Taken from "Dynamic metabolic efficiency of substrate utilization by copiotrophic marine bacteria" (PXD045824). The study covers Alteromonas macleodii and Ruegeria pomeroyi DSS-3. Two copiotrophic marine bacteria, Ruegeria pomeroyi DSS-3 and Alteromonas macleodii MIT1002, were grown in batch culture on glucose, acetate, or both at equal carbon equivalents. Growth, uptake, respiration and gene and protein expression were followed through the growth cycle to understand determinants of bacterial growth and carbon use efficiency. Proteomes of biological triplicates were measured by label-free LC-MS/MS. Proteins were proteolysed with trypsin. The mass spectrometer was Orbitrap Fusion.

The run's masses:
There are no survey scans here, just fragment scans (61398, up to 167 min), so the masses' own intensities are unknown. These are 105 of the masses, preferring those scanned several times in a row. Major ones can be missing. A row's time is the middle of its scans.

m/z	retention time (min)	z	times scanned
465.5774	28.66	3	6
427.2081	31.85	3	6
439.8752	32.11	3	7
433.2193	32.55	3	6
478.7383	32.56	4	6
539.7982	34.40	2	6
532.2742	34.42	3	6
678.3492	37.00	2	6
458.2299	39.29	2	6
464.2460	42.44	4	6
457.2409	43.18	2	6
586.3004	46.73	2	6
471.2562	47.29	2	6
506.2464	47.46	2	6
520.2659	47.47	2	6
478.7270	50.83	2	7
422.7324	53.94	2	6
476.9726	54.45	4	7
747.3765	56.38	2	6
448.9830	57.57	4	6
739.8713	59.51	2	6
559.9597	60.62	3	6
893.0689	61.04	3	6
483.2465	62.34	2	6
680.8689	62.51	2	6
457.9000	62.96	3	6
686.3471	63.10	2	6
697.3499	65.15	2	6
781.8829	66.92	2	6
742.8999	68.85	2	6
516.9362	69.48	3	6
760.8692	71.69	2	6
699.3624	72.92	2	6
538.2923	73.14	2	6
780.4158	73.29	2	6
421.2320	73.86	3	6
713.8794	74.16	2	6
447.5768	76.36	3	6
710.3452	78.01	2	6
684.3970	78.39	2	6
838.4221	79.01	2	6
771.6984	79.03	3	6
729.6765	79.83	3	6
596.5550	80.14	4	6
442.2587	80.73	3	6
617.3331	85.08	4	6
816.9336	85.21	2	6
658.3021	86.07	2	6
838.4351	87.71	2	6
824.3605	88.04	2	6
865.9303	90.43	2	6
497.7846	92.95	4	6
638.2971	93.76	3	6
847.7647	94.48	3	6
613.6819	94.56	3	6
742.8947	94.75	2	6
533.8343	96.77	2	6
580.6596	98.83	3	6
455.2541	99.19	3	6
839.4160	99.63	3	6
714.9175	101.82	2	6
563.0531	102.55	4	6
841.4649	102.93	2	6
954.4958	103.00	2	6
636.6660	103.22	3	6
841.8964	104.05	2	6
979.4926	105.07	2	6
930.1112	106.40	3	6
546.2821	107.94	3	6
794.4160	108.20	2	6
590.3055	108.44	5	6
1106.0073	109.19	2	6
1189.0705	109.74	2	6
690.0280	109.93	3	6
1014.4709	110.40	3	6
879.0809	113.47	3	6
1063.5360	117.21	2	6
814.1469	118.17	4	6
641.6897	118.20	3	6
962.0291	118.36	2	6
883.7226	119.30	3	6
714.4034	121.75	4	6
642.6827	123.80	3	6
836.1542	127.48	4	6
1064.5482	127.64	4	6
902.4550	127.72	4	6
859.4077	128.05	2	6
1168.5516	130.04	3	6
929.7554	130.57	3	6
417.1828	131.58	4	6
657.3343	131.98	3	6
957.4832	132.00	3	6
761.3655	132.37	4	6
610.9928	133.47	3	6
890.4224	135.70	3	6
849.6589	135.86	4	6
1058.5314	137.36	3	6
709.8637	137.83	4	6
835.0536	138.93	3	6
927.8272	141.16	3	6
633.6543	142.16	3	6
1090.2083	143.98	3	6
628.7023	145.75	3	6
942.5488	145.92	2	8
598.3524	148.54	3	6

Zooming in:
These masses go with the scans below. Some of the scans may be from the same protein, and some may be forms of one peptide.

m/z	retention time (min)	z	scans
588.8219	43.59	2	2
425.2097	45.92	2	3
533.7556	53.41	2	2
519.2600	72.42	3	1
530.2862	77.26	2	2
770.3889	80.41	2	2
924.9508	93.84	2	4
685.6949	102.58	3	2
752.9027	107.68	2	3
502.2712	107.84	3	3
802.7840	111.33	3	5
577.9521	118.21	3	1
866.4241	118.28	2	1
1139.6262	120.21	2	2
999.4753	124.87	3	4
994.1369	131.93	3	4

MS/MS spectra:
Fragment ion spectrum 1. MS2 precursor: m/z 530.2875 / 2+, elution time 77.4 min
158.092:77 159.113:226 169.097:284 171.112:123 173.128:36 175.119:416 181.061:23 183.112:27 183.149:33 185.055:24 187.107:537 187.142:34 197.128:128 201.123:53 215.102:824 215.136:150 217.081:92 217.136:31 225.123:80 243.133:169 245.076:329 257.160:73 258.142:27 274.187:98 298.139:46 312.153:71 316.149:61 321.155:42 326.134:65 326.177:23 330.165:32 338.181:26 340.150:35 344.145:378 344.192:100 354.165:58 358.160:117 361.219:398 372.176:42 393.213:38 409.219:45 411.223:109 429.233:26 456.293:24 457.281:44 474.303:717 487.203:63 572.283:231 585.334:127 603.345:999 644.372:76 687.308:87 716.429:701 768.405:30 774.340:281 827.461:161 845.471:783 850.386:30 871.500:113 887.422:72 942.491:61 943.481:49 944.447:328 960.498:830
Peak labels:
mz,ion
175.119,y1
274.187,y2
361.219,y3
474.303,y4
603.345,y5
716.429,y6
845.471,y7
960.498,y8
215.102,b2
344.145,b3
158.092,y1-NH3
257.160,y2-NH3
344.192,y3-NH3
456.293,y4-H2O
585.334,y5-H2O
827.461,y7-H2O
942.491,y8-H2O
326.134,b3-H2O
187.107,a2
316.149,a3
173.128,int LS-CO
183.112,int LS-H2O
201.123,int LS
217.081,int DE-CO
225.123,int EL-H2O
243.133,int EL
245.076,int DE
312.153,int ELS-H2O
330.165,int ELS
340.150,int DEL-H2O
354.165,int ELE-H2O
358.160,int DEL
372.176,int ELE
429.233,int ELSV
487.203,int DELE
Peptide candidates: {"VDELELSVR": "99%"}
Protein: DNA-directed RNA polymerase subunit alpha (rpoA, Q5LW32)

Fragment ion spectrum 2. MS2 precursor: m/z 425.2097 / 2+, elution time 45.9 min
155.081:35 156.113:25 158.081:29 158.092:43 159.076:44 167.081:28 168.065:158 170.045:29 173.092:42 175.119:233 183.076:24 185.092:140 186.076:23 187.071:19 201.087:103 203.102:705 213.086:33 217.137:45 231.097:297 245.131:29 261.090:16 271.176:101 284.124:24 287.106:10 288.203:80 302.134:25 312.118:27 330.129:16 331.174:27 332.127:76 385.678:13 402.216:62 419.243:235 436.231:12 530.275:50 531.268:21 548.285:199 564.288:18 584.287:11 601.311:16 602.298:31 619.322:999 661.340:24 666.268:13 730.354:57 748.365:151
Peak labels:
mz,ion
175.119,y1
288.203,y2
419.243,y3
548.285,y4
619.322,y5
748.365,y6
231.097,b2
302.134,b3
158.092,y1-NH3
271.176,y2-NH3
402.216,y3-NH3
530.275,y4-H2O
601.311,y5-H2O
602.298,y5-NH3
730.354,y6-H2O
213.086,b2-H2O
284.124,b3-H2O
203.102,a2
173.092,int EA-CO
183.076,int EA-H2O
201.087,int EA
217.137,int ML-CO
245.131,int ML
261.090,int EM
312.118,int EAE-H2O
330.129,int EAE
332.127,int AEM
Peptide candidates: {"TEAEMLR": "99%"}
Protein: DNA-directed RNA polymerase subunit alpha (rpoA, Q5LW32)

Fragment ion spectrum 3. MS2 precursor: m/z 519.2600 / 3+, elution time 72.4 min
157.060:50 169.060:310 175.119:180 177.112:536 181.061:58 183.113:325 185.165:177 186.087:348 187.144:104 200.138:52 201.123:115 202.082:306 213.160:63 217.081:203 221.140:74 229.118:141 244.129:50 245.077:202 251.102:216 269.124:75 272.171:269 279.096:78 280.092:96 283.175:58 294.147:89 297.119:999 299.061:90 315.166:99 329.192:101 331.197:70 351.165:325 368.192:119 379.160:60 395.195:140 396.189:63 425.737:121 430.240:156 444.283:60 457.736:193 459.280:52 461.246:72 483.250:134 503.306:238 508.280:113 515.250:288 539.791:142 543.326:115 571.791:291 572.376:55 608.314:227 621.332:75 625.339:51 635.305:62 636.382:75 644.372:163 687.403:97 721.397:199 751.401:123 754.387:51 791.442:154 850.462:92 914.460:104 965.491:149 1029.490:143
Peak labels:
mz,ion
294.147,y2
395.195,y3
508.280,y4
636.382,y5
751.401,y6
914.460,y7
457.736,y7^2+
1029.490,y8
515.250,y8^2+
571.791,y9^2+
621.332,y10^2+
331.197,y3-CH4SO
444.283,y4-CH4SO
572.376,y5-CH4SO
687.403,y6-CH4SO
850.462,y7-CH4SO
425.737,y7-CH4SO^2+
965.491,y8-CH4SO
483.250,y8-CH4SO^2+
539.791,y9-CH4SO^2+
169.060,b2-H2O
297.119,b3-H2O
396.189,b4-H2O
Peptide candidates: {"EGQVLDYDKLTM(ox)K": "99%"}
Protein: DNA-directed RNA polymerase subunit alpha (rpoA, Q5LW32)
Apparently also in the isolation window: SNILFTNAR, charge 2, m/z 518.28; its peaks: y1 175.119, b2 202.082, b3 315.166, y4 461.246, y5 608.314, y6 721.397

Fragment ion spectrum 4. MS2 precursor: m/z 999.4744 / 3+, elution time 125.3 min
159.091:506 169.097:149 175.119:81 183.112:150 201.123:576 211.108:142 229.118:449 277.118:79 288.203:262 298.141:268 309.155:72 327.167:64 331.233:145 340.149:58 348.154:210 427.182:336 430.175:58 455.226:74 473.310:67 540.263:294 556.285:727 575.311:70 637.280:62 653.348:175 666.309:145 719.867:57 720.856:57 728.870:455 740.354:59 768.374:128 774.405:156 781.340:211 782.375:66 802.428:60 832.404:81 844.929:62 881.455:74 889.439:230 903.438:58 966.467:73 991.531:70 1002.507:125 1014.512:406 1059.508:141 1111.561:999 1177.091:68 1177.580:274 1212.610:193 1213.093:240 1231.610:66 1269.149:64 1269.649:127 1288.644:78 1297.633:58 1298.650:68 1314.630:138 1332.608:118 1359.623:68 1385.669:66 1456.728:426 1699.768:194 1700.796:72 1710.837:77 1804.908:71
Peak labels:
mz,ion
331.233,y3
802.428,y7
1014.512,y9
1111.561,y10
556.285,y10^2+
1297.633,y11
229.118,b2
1699.768,b16
211.108,b2-H2O
201.123,a2
666.309,int PPDNIE
159.091,immonium W
Peptide candidates: {"EVLSGM(ox)GLHLGMDVEDWPPDNIEDLAK": "45%", "EVLSGMGLHLGM(ox)DVEDWPPDNIEDLAK": "40%"}
Protein: DNA-directed RNA polymerase subunit alpha (rpoA, Q5LW32)

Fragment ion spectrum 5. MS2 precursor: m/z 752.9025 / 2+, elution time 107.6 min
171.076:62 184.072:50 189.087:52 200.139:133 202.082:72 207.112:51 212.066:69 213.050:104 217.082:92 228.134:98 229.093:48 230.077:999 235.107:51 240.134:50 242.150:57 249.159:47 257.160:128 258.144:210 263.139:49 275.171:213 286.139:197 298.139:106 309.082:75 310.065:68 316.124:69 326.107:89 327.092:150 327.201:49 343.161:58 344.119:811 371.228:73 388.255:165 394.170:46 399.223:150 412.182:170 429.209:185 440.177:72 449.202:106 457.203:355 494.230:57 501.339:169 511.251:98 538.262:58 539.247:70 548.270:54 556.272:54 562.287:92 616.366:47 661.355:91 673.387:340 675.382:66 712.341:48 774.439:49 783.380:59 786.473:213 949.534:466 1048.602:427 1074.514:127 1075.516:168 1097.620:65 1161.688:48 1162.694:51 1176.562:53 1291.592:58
Peak labels:
mz,ion
275.171,y2
388.255,y3
501.339,y4
616.366,y5
673.387,y6
786.473,y7
949.534,y8
1048.602,y9
1161.688,y10
230.077,b2
344.119,b3
457.203,b4
556.272,b5
257.160,y2-H2O
258.144,y2-NH3
371.228,y3-NH3
212.066,b2-H2O
213.050,b2-NH3
326.107,b3-H2O
327.092,b3-NH3
440.177,b4-NH3
538.262,b5-H2O
539.247,b5-NH3
202.082,a2
316.124,a3
429.209,a4
200.139,int NI-CO
228.134,int NI
242.150,int IQ
263.139,int VY
286.139,int IGD
327.201,int NIV
343.161,int DNI
399.223,int IGDL
449.202,int YIGD
1162.694,y10 M+1
Peptide candidates: {"NDNIVYIGDLIQK": "99%"}
Protein: DNA-directed RNA polymerase subunit alpha (rpoA, Q5LW32)

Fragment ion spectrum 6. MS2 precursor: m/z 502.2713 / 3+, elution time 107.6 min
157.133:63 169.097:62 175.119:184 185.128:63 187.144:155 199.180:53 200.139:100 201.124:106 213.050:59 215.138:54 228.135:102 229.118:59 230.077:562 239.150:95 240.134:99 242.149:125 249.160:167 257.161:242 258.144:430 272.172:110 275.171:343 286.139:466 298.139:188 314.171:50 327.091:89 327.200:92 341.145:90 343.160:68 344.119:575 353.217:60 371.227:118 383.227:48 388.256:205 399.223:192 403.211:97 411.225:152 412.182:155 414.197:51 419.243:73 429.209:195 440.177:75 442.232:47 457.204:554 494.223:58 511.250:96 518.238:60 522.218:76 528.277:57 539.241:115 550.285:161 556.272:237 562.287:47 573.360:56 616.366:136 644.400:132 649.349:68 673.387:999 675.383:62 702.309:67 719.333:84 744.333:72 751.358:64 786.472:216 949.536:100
The same neutral mass as scan 5, at another charge and at about the same time. Recurring here: scan 5's b4, b5, y2, y3, y5, y6, y7 and y8.
Peak labels:
mz,ion
275.171,y2
388.256,y3
616.366,y5
673.387,y6
786.472,y7
949.536,y8
230.077,b2
344.119,b3
457.204,b4
556.272,b5
719.333,b6
257.161,y2-H2O
258.144,y2-NH3
371.227,y3-NH3
213.050,b2-NH3
327.091,b3-NH3
440.177,b4-NH3
539.241,b5-NH3
702.309,b6-NH3
429.209,a4
528.277,a5
200.139,int NI-CO
201.124,int DL-CO
228.135,int NI
229.118,int DL
242.149,int IQ
286.139,int IGD
327.200,int NIV
343.160,int DNI
399.223,int IGDL
442.232,int DNIV
Peptide candidates: {"NDNIVYIGDLIQK": "99%"}
Protein: DNA-directed RNA polymerase subunit alpha (rpoA, Q5LW32)

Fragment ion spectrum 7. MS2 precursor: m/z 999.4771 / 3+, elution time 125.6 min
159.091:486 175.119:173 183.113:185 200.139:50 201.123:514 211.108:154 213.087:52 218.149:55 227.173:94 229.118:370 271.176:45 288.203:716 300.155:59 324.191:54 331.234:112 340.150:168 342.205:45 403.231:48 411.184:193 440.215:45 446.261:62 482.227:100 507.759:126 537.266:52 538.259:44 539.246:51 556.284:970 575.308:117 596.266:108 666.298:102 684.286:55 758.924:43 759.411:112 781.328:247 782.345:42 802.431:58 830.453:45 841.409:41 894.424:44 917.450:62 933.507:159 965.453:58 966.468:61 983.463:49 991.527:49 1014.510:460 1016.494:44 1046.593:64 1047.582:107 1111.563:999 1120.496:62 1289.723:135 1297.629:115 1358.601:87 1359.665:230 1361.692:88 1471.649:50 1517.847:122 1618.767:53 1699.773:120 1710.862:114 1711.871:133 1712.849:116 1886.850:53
Peak labels:
mz,ion
218.149,y2
331.234,y3
446.261,y4
575.308,y5
802.431,y7
917.450,y8
1014.510,y9
507.759,y9^2+
1111.563,y10
556.284,y10^2+
1886.850,y16
229.118,b2
342.205,b3
1699.773,b16
200.139,y2-H2O
211.108,b2-H2O
324.191,b3-H2O
201.123,a2
213.087,int PD
300.155,int DLA
440.215,int PDNI
537.266,int PPDNI
684.286,int PDNIED
159.091,immonium W
Peptide candidates: {"EVLSGM(ox)GLHLGMDVEDWPPDNIEDLAK": "65%", "EVLSGMGLHLGM(ox)DVEDWPPDNIEDLAK": "25%"}
Protein: DNA-directed RNA polymerase subunit alpha (rpoA, Q5LW32)

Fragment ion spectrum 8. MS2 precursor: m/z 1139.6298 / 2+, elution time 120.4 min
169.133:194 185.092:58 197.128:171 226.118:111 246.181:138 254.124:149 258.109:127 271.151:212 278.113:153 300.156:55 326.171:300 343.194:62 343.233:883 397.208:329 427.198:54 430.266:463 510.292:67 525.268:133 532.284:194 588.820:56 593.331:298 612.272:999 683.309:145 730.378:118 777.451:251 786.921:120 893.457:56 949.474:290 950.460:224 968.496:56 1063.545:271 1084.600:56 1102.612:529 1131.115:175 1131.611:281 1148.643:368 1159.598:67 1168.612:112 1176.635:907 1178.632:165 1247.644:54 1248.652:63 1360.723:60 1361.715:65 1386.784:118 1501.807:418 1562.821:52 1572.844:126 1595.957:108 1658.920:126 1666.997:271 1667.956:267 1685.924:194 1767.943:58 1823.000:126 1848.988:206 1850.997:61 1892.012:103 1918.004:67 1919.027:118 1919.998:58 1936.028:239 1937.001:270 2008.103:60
Peak labels:
mz,ion
246.181,y2
343.233,y3
430.266,y4
593.331,y5
777.451,y7
1102.612,y10
1595.957,y15
1666.997,y16
2008.103,y19
271.151,b2
612.272,b5
683.309,b6
893.457,b8
950.460,b9
1063.545,b10
532.284,b10^2+
1176.635,b11
588.820,b11^2+
1386.784,b13
1501.807,b14
1572.844,b15
786.921,b15^2+
1685.924,b16
1848.988,b17
1936.028,b18
968.496,b18^2+
1084.600,y10-H2O
254.124,b2-NH3
1159.598,b11-NH3
1918.004,b18-H2O
1148.643,a11
1131.115,precursor-NH3^2+
169.133,int PV-CO
185.092,int SP
197.128,int PV
300.156,int IDA
326.171,int PID
397.208,int DAPI
510.292,int PIDAI
1131.611,precursor-NH3^2+ M+1
Peptide candidates: {"NRPEDAPIGLIPIDAIYSPVK": "99%"}
Protein: DNA-directed RNA polymerase subunit alpha (rpoA, Q5LW32)

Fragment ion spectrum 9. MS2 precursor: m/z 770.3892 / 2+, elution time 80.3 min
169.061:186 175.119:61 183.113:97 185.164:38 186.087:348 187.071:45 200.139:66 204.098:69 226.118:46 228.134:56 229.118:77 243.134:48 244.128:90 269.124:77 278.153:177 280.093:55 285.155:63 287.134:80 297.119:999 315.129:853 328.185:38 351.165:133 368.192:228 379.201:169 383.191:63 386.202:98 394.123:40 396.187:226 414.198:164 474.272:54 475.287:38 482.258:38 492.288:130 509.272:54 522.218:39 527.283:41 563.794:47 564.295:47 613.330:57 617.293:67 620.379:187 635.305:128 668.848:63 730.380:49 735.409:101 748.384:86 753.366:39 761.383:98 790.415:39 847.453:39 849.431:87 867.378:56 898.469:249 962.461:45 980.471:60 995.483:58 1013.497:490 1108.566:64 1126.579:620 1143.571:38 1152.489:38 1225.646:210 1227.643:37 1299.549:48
Compared with scan 3, this peptide measures about 15.99 Da lighter. Moved by the same mass: that scan's y2 to 278.153, y3 to 379.201, y4 to 492.288, y5 to 620.379, y6 to 735.409.
Peak labels:
mz,ion
278.153,y2
379.201,y3
492.288,y4
620.379,y5
735.409,y6
898.469,y7
1013.497,y8
1126.579,y9
563.794,y9^2+
1225.646,y10
613.330,y10^2+
187.071,b2
315.129,b3
414.198,b4
527.283,b5
474.272,y4-H2O
995.483,y8-H2O
1108.566,y9-H2O
668.848,y11-NH3^2+
169.061,b2-H2O
297.119,b3-H2O
396.187,b4-H2O
509.272,b5-H2O
1143.571,b10-H2O
287.134,a3
386.202,a4
761.383,precursor-H2O^2+
186.087,int GQ
200.139,int QV-CO
228.134,int QV
229.118,int LD
244.128,int DK
285.155,int GQV
328.185,int VLD
394.123,int DYD
522.218,int DYDK
564.295,y9^2+ M+1
Peptide candidates: {"EGQVLDYDKLTMK": "99%"}
Protein: DNA-directed RNA polymerase subunit alpha (rpoA, Q5LW32)

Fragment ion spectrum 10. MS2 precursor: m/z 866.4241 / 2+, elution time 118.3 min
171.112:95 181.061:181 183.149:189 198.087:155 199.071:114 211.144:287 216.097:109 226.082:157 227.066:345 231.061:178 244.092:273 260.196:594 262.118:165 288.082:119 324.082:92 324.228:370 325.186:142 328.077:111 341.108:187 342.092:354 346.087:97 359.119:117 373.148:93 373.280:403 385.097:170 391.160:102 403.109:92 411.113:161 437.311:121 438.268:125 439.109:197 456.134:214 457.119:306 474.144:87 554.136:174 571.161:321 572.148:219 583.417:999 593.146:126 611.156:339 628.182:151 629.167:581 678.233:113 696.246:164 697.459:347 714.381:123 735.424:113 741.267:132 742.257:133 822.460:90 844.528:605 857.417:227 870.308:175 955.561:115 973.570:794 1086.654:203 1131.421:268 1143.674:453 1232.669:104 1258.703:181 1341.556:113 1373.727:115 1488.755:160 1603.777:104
Peak labels:
mz,ion
260.196,y2
373.280,y3
583.417,y5
697.459,y6
844.528,y7
973.570,y8
1086.654,y9
1143.674,y10
1258.703,y11
1373.727,y12
1488.755,y13
1603.777,y14
244.092,b2
359.119,b3
474.144,b4
955.561,y8-H2O
226.082,b2-H2O
227.066,b2-NH3
341.108,b3-H2O
342.092,b3-NH3
456.134,b4-H2O
457.119,b4-NH3
571.161,b5-H2O
572.148,b5-NH3
628.182,b6-H2O
629.167,b6-NH3
741.267,b7-H2O
742.257,b7-NH3
870.308,b8-H2O
1131.421,b10-H2O
1341.556,b12-H2O
216.097,a2
857.417,precursor-H2O^2+
171.112,int GL
183.149,int PL-CO
211.144,int PL
231.061,int DD
262.118,int FN
288.082,int DDG
324.228,int PLL
325.186,int NPL
346.087,int DDD
373.148,int EFN-H2O
391.160,int EFN
403.109,int DDDG
437.311,int PLLL
438.268,int NPLL
Peptide candidates: {"QDDDDGLEFNPLLLK": "99%"}
Protein: DNA-directed RNA polymerase subunit alpha (rpoA, Q5LW32)

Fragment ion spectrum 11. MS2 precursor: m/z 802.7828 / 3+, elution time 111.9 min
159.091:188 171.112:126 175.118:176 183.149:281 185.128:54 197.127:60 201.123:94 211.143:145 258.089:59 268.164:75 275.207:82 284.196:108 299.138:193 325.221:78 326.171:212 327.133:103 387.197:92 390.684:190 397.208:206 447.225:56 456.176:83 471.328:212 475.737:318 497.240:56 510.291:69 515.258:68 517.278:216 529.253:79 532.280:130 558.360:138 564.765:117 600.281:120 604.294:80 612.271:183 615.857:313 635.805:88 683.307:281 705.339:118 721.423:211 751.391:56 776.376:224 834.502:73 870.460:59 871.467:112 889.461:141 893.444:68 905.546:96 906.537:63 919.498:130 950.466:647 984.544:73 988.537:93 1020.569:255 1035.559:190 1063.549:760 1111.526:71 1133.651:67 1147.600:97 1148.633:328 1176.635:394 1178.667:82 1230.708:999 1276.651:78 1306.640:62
Relative to scan 8, this peptide measures about 128.08 Da heavier. Recurring here: scan 8's b5, b6, b8, b9, b10, b10^2+ and b11. Shifted by that mass: scan 8's y4 to 558.360 (y5 here), y5 to 721.423 (y6 here), y7 to 905.546 (y8 here), y10 to 1230.708 (y11 here).
Peak labels:
mz,ion
275.207,y2
471.328,y4
558.360,y5
721.423,y6
834.502,y7
905.546,y8
1020.569,y9
1133.651,y10
1230.708,y11
615.857,y11^2+
497.240,b4
612.271,b5
683.307,b6
390.684,b7^2+
893.444,b8
447.225,b8^2+
950.466,b9
475.737,b9^2+
1063.549,b10
532.280,b10^2+
1176.635,b11
1035.559,a10
1148.633,a11
171.112,int IG
183.149,int PI-CO
185.128,int AI
197.127,int PV
211.143,int PI
268.164,int PIG
284.196,int IGL
325.221,int PVK
326.171,int PID
397.208,int DAPI
510.291,int PIDAI
Peptide candidates: {"NRPEDAPIGLIPIDAIYSPVKK": "99%"}
Protein: DNA-directed RNA polymerase subunit alpha (rpoA, Q5LW32)
Apparently also in the isolation window: YYEYIELLQPDR, charge 2, m/z 801.40; its peaks: y1 175.118, b2 327.133, y3 387.197, b3 456.176, y4 515.258, y7 870.460

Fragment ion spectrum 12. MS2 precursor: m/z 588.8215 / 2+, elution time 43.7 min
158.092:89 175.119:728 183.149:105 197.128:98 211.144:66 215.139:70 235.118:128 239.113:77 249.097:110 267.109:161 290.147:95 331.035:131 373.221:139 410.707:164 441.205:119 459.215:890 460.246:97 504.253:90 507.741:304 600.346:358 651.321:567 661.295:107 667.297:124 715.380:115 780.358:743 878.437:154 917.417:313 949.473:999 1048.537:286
Peak labels:
mz,ion
175.119,y1
373.221,y3
600.346,y5
715.380,y6
878.437,y7
949.473,y8
1048.537,y9
158.092,y1-NH3
211.144,b2-NH3
Peptide candidates: {"KVAYDVQPTR": "99%"}
Protein: DNA-directed RNA polymerase subunit alpha (rpoA, Q5LW32)
Apparently also in the isolation window: YPHEFSGGQR, charge 2, m/z 589.27; its peaks: y5 504.253, y6 651.321, y7 780.358, y8 917.417

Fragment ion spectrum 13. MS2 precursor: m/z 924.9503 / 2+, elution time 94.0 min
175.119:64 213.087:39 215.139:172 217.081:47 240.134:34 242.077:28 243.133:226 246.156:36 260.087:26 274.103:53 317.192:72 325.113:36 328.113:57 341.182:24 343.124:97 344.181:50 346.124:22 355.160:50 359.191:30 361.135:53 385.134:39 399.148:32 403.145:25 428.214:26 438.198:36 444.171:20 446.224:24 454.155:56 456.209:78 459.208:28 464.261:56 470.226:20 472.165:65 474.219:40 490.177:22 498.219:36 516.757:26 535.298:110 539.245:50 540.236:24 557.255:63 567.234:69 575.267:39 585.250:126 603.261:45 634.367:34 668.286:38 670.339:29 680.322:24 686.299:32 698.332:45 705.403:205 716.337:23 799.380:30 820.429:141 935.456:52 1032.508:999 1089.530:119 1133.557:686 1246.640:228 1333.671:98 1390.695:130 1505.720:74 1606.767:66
Peak labels:
mz,ion
175.119,y1
246.156,y2
317.192,y3
464.261,y4
535.298,y5
634.367,y6
705.403,y7
820.429,y8
935.456,y9
1032.508,y10
516.757,y10^2+
1133.557,y11
1246.640,y12
1333.671,y13
1390.695,y14
1505.720,y15
1606.767,y16
243.133,b2
344.181,b3
459.208,b4
603.261,b6
498.219,b5-H2O
585.250,b6-H2O
698.332,b7-H2O
799.380,b8-H2O
215.139,a2
575.267,a6
213.087,int PD
217.081,int TD
242.077,int DGS-H2O
260.087,int DGS
274.103,int TDG
328.113,int PDD
346.124,int ETD
359.191,int GSIT
361.135,int TDGS
399.148,int PDDA
403.145,int ETDG
Peptide candidates: {"IETDGSITPDDAVAFAAR": "99%"}
Protein: DNA-directed RNA polymerase subunit alpha (rpoA, Q5LW32)

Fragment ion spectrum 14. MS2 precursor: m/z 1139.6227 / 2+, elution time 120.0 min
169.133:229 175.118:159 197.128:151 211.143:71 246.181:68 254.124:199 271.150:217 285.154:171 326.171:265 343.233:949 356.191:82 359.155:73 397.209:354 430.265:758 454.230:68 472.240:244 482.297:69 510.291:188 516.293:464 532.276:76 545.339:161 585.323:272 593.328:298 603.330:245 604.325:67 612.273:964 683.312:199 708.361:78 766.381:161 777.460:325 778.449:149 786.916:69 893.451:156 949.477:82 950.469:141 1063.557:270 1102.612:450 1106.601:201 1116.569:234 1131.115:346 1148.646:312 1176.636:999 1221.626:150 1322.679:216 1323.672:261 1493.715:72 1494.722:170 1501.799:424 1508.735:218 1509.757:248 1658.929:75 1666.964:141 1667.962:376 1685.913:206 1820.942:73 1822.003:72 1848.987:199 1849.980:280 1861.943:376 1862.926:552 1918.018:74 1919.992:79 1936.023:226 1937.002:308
The same precursor as scan 8 and at about the same time. The peaks in common include that scan's b18, y2, y3, y4, y5, y7, y10 and y16.
Peak labels:
mz,ion
246.181,y2
343.233,y3
430.265,y4
593.328,y5
777.460,y7
1102.612,y10
1666.964,y16
271.150,b2
612.273,b5
683.312,b6
893.451,b8
950.469,b9
1063.557,b10
532.276,b10^2+
1176.636,b11
1501.799,b14
786.916,b15^2+
1685.913,b16
1848.987,b17
1936.023,b18
254.124,b2-NH3
1918.018,b18-H2O
1148.646,a11
1131.115,precursor-NH3^2+
169.133,int PV-CO
197.128,int PV
211.143,int PI
326.171,int PID
397.209,int DAPI
510.291,int PIDAI
1849.980,b17 M+1
Peptide candidates: {"NRPEDAPIGLIPIDAIYSPVK": "99%"}
Protein: DNA-directed RNA polymerase subunit alpha (rpoA, Q5LW32)

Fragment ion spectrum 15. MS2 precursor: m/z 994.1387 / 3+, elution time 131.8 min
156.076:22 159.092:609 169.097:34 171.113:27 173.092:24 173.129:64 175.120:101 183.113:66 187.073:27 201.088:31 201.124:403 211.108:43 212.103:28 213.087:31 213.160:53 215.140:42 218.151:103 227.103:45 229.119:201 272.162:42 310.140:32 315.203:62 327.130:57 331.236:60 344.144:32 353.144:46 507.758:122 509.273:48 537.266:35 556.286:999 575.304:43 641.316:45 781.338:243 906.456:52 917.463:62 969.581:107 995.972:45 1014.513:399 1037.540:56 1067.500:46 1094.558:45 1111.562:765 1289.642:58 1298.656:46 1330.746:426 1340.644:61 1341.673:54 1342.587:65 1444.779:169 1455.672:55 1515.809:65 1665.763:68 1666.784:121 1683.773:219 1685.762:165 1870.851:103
Peak labels:
mz,ion
218.151,y2
331.236,y3
575.304,y5
917.463,y8
1014.513,y9
507.758,y9^2+
1111.562,y10
556.286,y10^2+
229.119,b2
1037.540,b10
1094.558,b11
1340.644,b13
1683.773,b16
211.108,b2-H2O
906.456,b9-H2O
1665.763,b16-H2O
201.124,a2
171.113,int GL
213.087,int PD
213.160,int VL
310.140,int PPD
327.130,int PDN
344.144,int DVE
537.266,int PPDNI
159.092,immonium W
Peptide candidates: {"EVLSGMGLHLGMDVEDWPPDNIEDLAK": "90%"}
Protein: DNA-directed RNA polymerase subunit alpha (rpoA, Q5LW32)

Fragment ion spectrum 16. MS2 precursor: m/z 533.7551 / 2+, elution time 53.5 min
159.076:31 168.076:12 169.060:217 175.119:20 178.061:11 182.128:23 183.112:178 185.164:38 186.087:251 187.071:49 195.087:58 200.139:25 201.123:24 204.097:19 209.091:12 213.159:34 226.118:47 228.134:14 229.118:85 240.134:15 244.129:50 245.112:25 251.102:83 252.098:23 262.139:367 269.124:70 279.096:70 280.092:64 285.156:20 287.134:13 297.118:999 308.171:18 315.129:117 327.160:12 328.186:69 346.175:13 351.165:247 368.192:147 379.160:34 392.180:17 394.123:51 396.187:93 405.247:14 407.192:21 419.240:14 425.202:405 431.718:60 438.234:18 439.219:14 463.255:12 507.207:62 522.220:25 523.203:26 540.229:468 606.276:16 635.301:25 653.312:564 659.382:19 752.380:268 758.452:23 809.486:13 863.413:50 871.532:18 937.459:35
Against scan 9, this peptide measures about 473.27 Da lighter. The peaks in common include that scan's b2 and b3. Moved by the same mass, divided by the ion's charge: that scan's y6 to 262.139 (y2 here), y7 to 425.202 (y3 here), y8 to 540.229 (y4 here), y9 to 653.312 (y5 here), y9^2+ to 327.160 (y5^2+ here).
Peak labels:
mz,ion
262.139,y2
425.202,y3
540.229,y4
653.312,y5
327.160,y5^2+
752.380,y6
937.459,y8
187.071,b2
315.129,b3
244.129,y2-H2O
245.112,y2-NH3
407.192,y3-H2O
522.220,y4-H2O
523.203,y4-NH3
635.301,y5-H2O
863.413,y7-NH3
431.718,y7-H2O^2+
169.060,b2-H2O
297.118,b3-H2O
396.187,b4-H2O
159.076,a2
287.134,a3
185.164,int VL-CO
186.087,int GQ
200.139,int QV-CO
201.123,int LD-CO
213.159,int VL
228.134,int QV
229.118,int LD
251.102,int DY-CO
279.096,int DY
285.156,int GQV
328.186,int VLD
392.180,int LDY
394.123,int DYD
507.207,int LDYD
Peptide candidates: {"EGQVLDYDK": "99%"}
Protein: DNA-directed RNA polymerase subunit alpha (rpoA, Q5LW32)
Apparently also in the isolation window: GHIVGIVTNR, charge 2, m/z 533.31; its peaks: y1 175.119, b2 195.087, b3 308.171, y6 659.382, y7 758.452, y8 871.532

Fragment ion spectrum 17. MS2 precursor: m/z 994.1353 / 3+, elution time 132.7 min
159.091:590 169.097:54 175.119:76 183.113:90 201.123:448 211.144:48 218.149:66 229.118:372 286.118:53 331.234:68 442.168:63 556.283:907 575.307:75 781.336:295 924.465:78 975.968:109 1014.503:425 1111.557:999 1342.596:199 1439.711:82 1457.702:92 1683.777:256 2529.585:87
Same precursor as scan 15. Shared peaks include scan 15's b2, b16, y2, y3, y5, y9, y10 and y10^2+.
Peak labels:
mz,ion
218.149,y2
331.234,y3
575.307,y5
1014.503,y9
1111.557,y10
556.283,y10^2+
229.118,b2
924.465,b9
1439.711,b14
1683.777,b16
201.123,a2
159.091,immonium W
Peptide candidates: {"EVLSGMGLHLGMDVEDWPPDNIEDLAK": "90%"}
Protein: DNA-directed RNA polymerase subunit alpha (rpoA, Q5LW32)

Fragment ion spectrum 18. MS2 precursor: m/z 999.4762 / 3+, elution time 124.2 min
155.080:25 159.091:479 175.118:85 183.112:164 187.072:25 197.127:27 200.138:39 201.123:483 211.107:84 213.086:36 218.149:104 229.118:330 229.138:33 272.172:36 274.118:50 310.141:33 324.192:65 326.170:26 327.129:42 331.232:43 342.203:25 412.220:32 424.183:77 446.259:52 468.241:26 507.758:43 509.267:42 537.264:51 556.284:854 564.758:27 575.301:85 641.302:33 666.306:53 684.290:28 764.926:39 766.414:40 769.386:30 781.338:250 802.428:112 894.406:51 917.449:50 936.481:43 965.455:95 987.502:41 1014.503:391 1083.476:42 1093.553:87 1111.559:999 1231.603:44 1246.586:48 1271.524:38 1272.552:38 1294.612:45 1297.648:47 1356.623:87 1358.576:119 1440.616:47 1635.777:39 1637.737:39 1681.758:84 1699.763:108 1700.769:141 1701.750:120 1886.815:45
Relative to scan 15, this peptide measures about 16.01 Da heavier. The peaks in common include scan 15's y2, y3, y5, y8, y9, y9^2+, y10 and y10^2+. Shifted by that mass: scan 15's b16 to 1699.763.
Peak labels:
mz,ion
218.149,y2
331.232,y3
446.259,y4
575.301,y5
802.428,y7
917.449,y8
1014.503,y9
507.758,y9^2+
1111.559,y10
556.284,y10^2+
1297.648,y11
229.118,b2
342.203,b3
1356.623,b13
1699.763,b16
200.138,y2-H2O
1093.553,y10-H2O
211.107,b2-H2O
324.192,b3-H2O
468.241,b5-H2O
769.386,b8-H2O
1681.758,b16-H2O
201.123,a2
213.086,int PD
310.141,int PPD
327.129,int PDN
424.183,int PPDN
537.264,int PPDNI
666.306,int PPDNIE
159.091,immonium W
1700.769,b16 M+1
Peptide candidates: {"EVLSGMGLHLGM(ox)DVEDWPPDNIEDLAK": "80%", "EVLSGM(ox)GLHLGMDVEDWPPDNIEDLAK": "10%"}
Protein: DNA-directed RNA polymerase subunit alpha (rpoA, Q5LW32)

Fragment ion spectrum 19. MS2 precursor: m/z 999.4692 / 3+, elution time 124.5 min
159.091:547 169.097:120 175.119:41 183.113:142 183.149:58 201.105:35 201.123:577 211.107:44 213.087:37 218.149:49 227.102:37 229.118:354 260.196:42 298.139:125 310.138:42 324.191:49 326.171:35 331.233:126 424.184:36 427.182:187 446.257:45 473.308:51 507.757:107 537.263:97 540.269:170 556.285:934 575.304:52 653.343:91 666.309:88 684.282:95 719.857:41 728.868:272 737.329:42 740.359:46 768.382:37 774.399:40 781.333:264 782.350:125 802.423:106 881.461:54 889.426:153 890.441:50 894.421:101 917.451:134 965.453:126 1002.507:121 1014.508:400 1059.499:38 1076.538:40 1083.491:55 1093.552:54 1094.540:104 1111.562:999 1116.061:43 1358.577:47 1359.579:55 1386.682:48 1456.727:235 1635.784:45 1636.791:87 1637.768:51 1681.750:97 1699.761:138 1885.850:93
Against scan 15, this peptide measures about 15.99 Da heavier. Recurring here: scan 15's y2, y3, y5, y8, y9, y9^2+, y10 and y10^2+. Shifted by that mass: that scan's b16 to 1699.761.
Peak labels:
mz,ion
218.149,y2
331.233,y3
446.257,y4
575.304,y5
802.423,y7
917.451,y8
1014.508,y9
507.757,y9^2+
1111.562,y10
556.285,y10^2+
229.118,b2
1699.761,b16
1885.850,b17
1093.552,y10-H2O
1094.540,y10-NH3
211.107,b2-H2O
324.191,b3-H2O
1076.538,b11-H2O
1681.750,b16-H2O
201.123,a2
213.087,int PD
310.138,int PPD
424.184,int PPDN
537.263,int PPDNI
666.309,int PPDNIE
684.282,int PDNIED
159.091,immonium W
Peptide candidates: {"EVLSGMGLHLGM(ox)DVEDWPPDNIEDLAK": "60%", "EVLSGM(ox)GLHLGMDVEDWPPDNIEDLAK": "25%"}
Protein: DNA-directed RNA polymerase subunit alpha (rpoA, Q5LW32)

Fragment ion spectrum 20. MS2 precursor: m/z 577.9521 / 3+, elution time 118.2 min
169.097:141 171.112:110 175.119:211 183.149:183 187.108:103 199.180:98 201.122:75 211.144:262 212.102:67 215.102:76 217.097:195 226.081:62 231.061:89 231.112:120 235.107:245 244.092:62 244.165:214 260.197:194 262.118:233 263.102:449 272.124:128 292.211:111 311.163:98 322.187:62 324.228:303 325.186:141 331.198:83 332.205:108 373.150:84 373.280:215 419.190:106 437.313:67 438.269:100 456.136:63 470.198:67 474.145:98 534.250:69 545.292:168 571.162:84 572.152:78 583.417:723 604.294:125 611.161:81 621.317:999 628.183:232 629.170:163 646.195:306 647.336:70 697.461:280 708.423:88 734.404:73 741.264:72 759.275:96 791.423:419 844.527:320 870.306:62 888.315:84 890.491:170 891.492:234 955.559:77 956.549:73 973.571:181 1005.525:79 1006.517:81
Same neutral mass as scan 10, in a different charge state and at about the same time. Recurring here: scan 10's b2, b4, y2, y3, y5, y6, y7 and y8.
Peak labels:
mz,ion
260.197,y2
373.280,y3
583.417,y5
292.211,y5^2+
697.461,y6
844.527,y7
973.571,y8
244.092,b2
474.145,b4
646.195,b6
759.275,b7
888.315,b8
955.559,y8-H2O
956.549,y8-NH3
226.081,b2-H2O
456.136,b4-H2O
571.162,b5-H2O
628.183,b6-H2O
629.170,b6-NH3
741.264,b7-H2O
870.306,b8-H2O
324.228,int PLL
325.186,int NPL
437.313,int PLLL
438.269,int NPLL
Peptide candidates: {"QDDDDGLEFNPLLLK": "99%"}
Protein: DNA-directed RNA polymerase subunit alpha (rpoA, Q5LW32)
Apparently also in the isolation window: FDVGLPAMFR, charge 2, m/z 576.80; its peaks: y1 175.119, b2 263.102, y2 322.187, b4 419.190, y5 621.317, y6 734.404, y7 791.423, y8 890.491

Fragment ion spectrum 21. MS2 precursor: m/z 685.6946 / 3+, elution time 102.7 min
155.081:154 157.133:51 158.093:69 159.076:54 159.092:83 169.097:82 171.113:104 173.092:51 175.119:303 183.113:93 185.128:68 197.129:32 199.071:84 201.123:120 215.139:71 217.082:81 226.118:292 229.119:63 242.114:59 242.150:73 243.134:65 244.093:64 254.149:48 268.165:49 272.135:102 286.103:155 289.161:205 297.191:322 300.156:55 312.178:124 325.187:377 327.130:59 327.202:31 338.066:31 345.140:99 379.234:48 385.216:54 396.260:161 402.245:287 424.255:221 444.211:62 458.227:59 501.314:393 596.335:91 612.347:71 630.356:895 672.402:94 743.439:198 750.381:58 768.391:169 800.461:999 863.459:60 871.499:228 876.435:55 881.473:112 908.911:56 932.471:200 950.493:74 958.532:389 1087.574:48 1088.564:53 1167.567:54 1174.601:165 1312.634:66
Peak labels:
mz,ion
175.119,y1
289.161,y2
402.245,y3
501.314,y4
630.356,y5
743.439,y6
800.461,y7
871.499,y8
958.532,y9
1087.574,y10
1174.601,y11
155.081,b2
226.118,b3
325.187,b4
424.255,b5
596.335,b7
768.391,b9
881.473,b10
1312.634,b15
158.093,y1-NH3
272.135,y2-NH3
385.216,y3-NH3
612.347,y5-H2O
750.381,b9-H2O
863.459,b10-H2O
950.493,b11-H2O
297.191,a4
396.260,a5
159.076,int SA
169.097,int PA
171.113,int AV
173.092,int TA
183.113,int VT-H2O
199.071,int SE-H2O
201.123,int VT
215.139,int IE-CO
217.082,int SE
229.119,int DI
242.150,int AGI
243.134,int IE
244.093,int AGD
268.165,int PAV
300.156,int GIE
327.202,int VLN
345.140,int TAGD
Peptide candidates: {"GPAVVTAGDISESAGIEVLNR": "99%"}
Protein: DNA-directed RNA polymerase subunit alpha (rpoA, Q5LW32)

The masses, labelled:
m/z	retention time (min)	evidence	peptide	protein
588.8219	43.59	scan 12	KVAYDVQPTR	rpoA
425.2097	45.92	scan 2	TEAEMLR	rpoA
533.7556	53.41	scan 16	EGQVLDYDK	rpoA
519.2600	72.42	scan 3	EGQVLDYDKLTM(ox)K	rpoA
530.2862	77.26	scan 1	VDELELSVR	rpoA
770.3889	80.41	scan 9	EGQVLDYDKLTMK	rpoA
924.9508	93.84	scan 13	IETDGSITPDDAVAFAAR	rpoA
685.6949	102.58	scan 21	GPAVVTAGDISESAGIEVLNR	rpoA
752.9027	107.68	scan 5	NDNIVYIGDLIQK	rpoA
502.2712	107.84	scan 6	NDNIVYIGDLIQK	rpoA
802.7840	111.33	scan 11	NRPEDAPIGLIPIDAIYSPVKK	rpoA
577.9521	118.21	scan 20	QDDDDGLEFNPLLLK	rpoA
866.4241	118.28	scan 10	QDDDDGLEFNPLLLK	rpoA
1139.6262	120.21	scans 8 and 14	NRPEDAPIGLIPIDAIYSPVK	rpoA
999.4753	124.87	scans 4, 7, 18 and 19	EVLSGMGLHLGM(ox)DVEDWPPDNIEDLAK (site uncertain)	rpoA
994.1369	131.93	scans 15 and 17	EVLSGMGLHLGMDVEDWPPDNIEDLAK	rpoA

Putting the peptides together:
- Scans 1, 2, 3, 4, 5, 6, 7, 8, 9, 10, 11, 12, 13, 14, 15, 16, 17, 18, 19, 20 and 21: 12 peptides of DNA-directed RNA polymerase subunit alpha (rpoA, Q5LW32). These scans cover residues 109-129, 160-221, 242-256, 258-266, 273-292 and 306-332 of its 338 residues.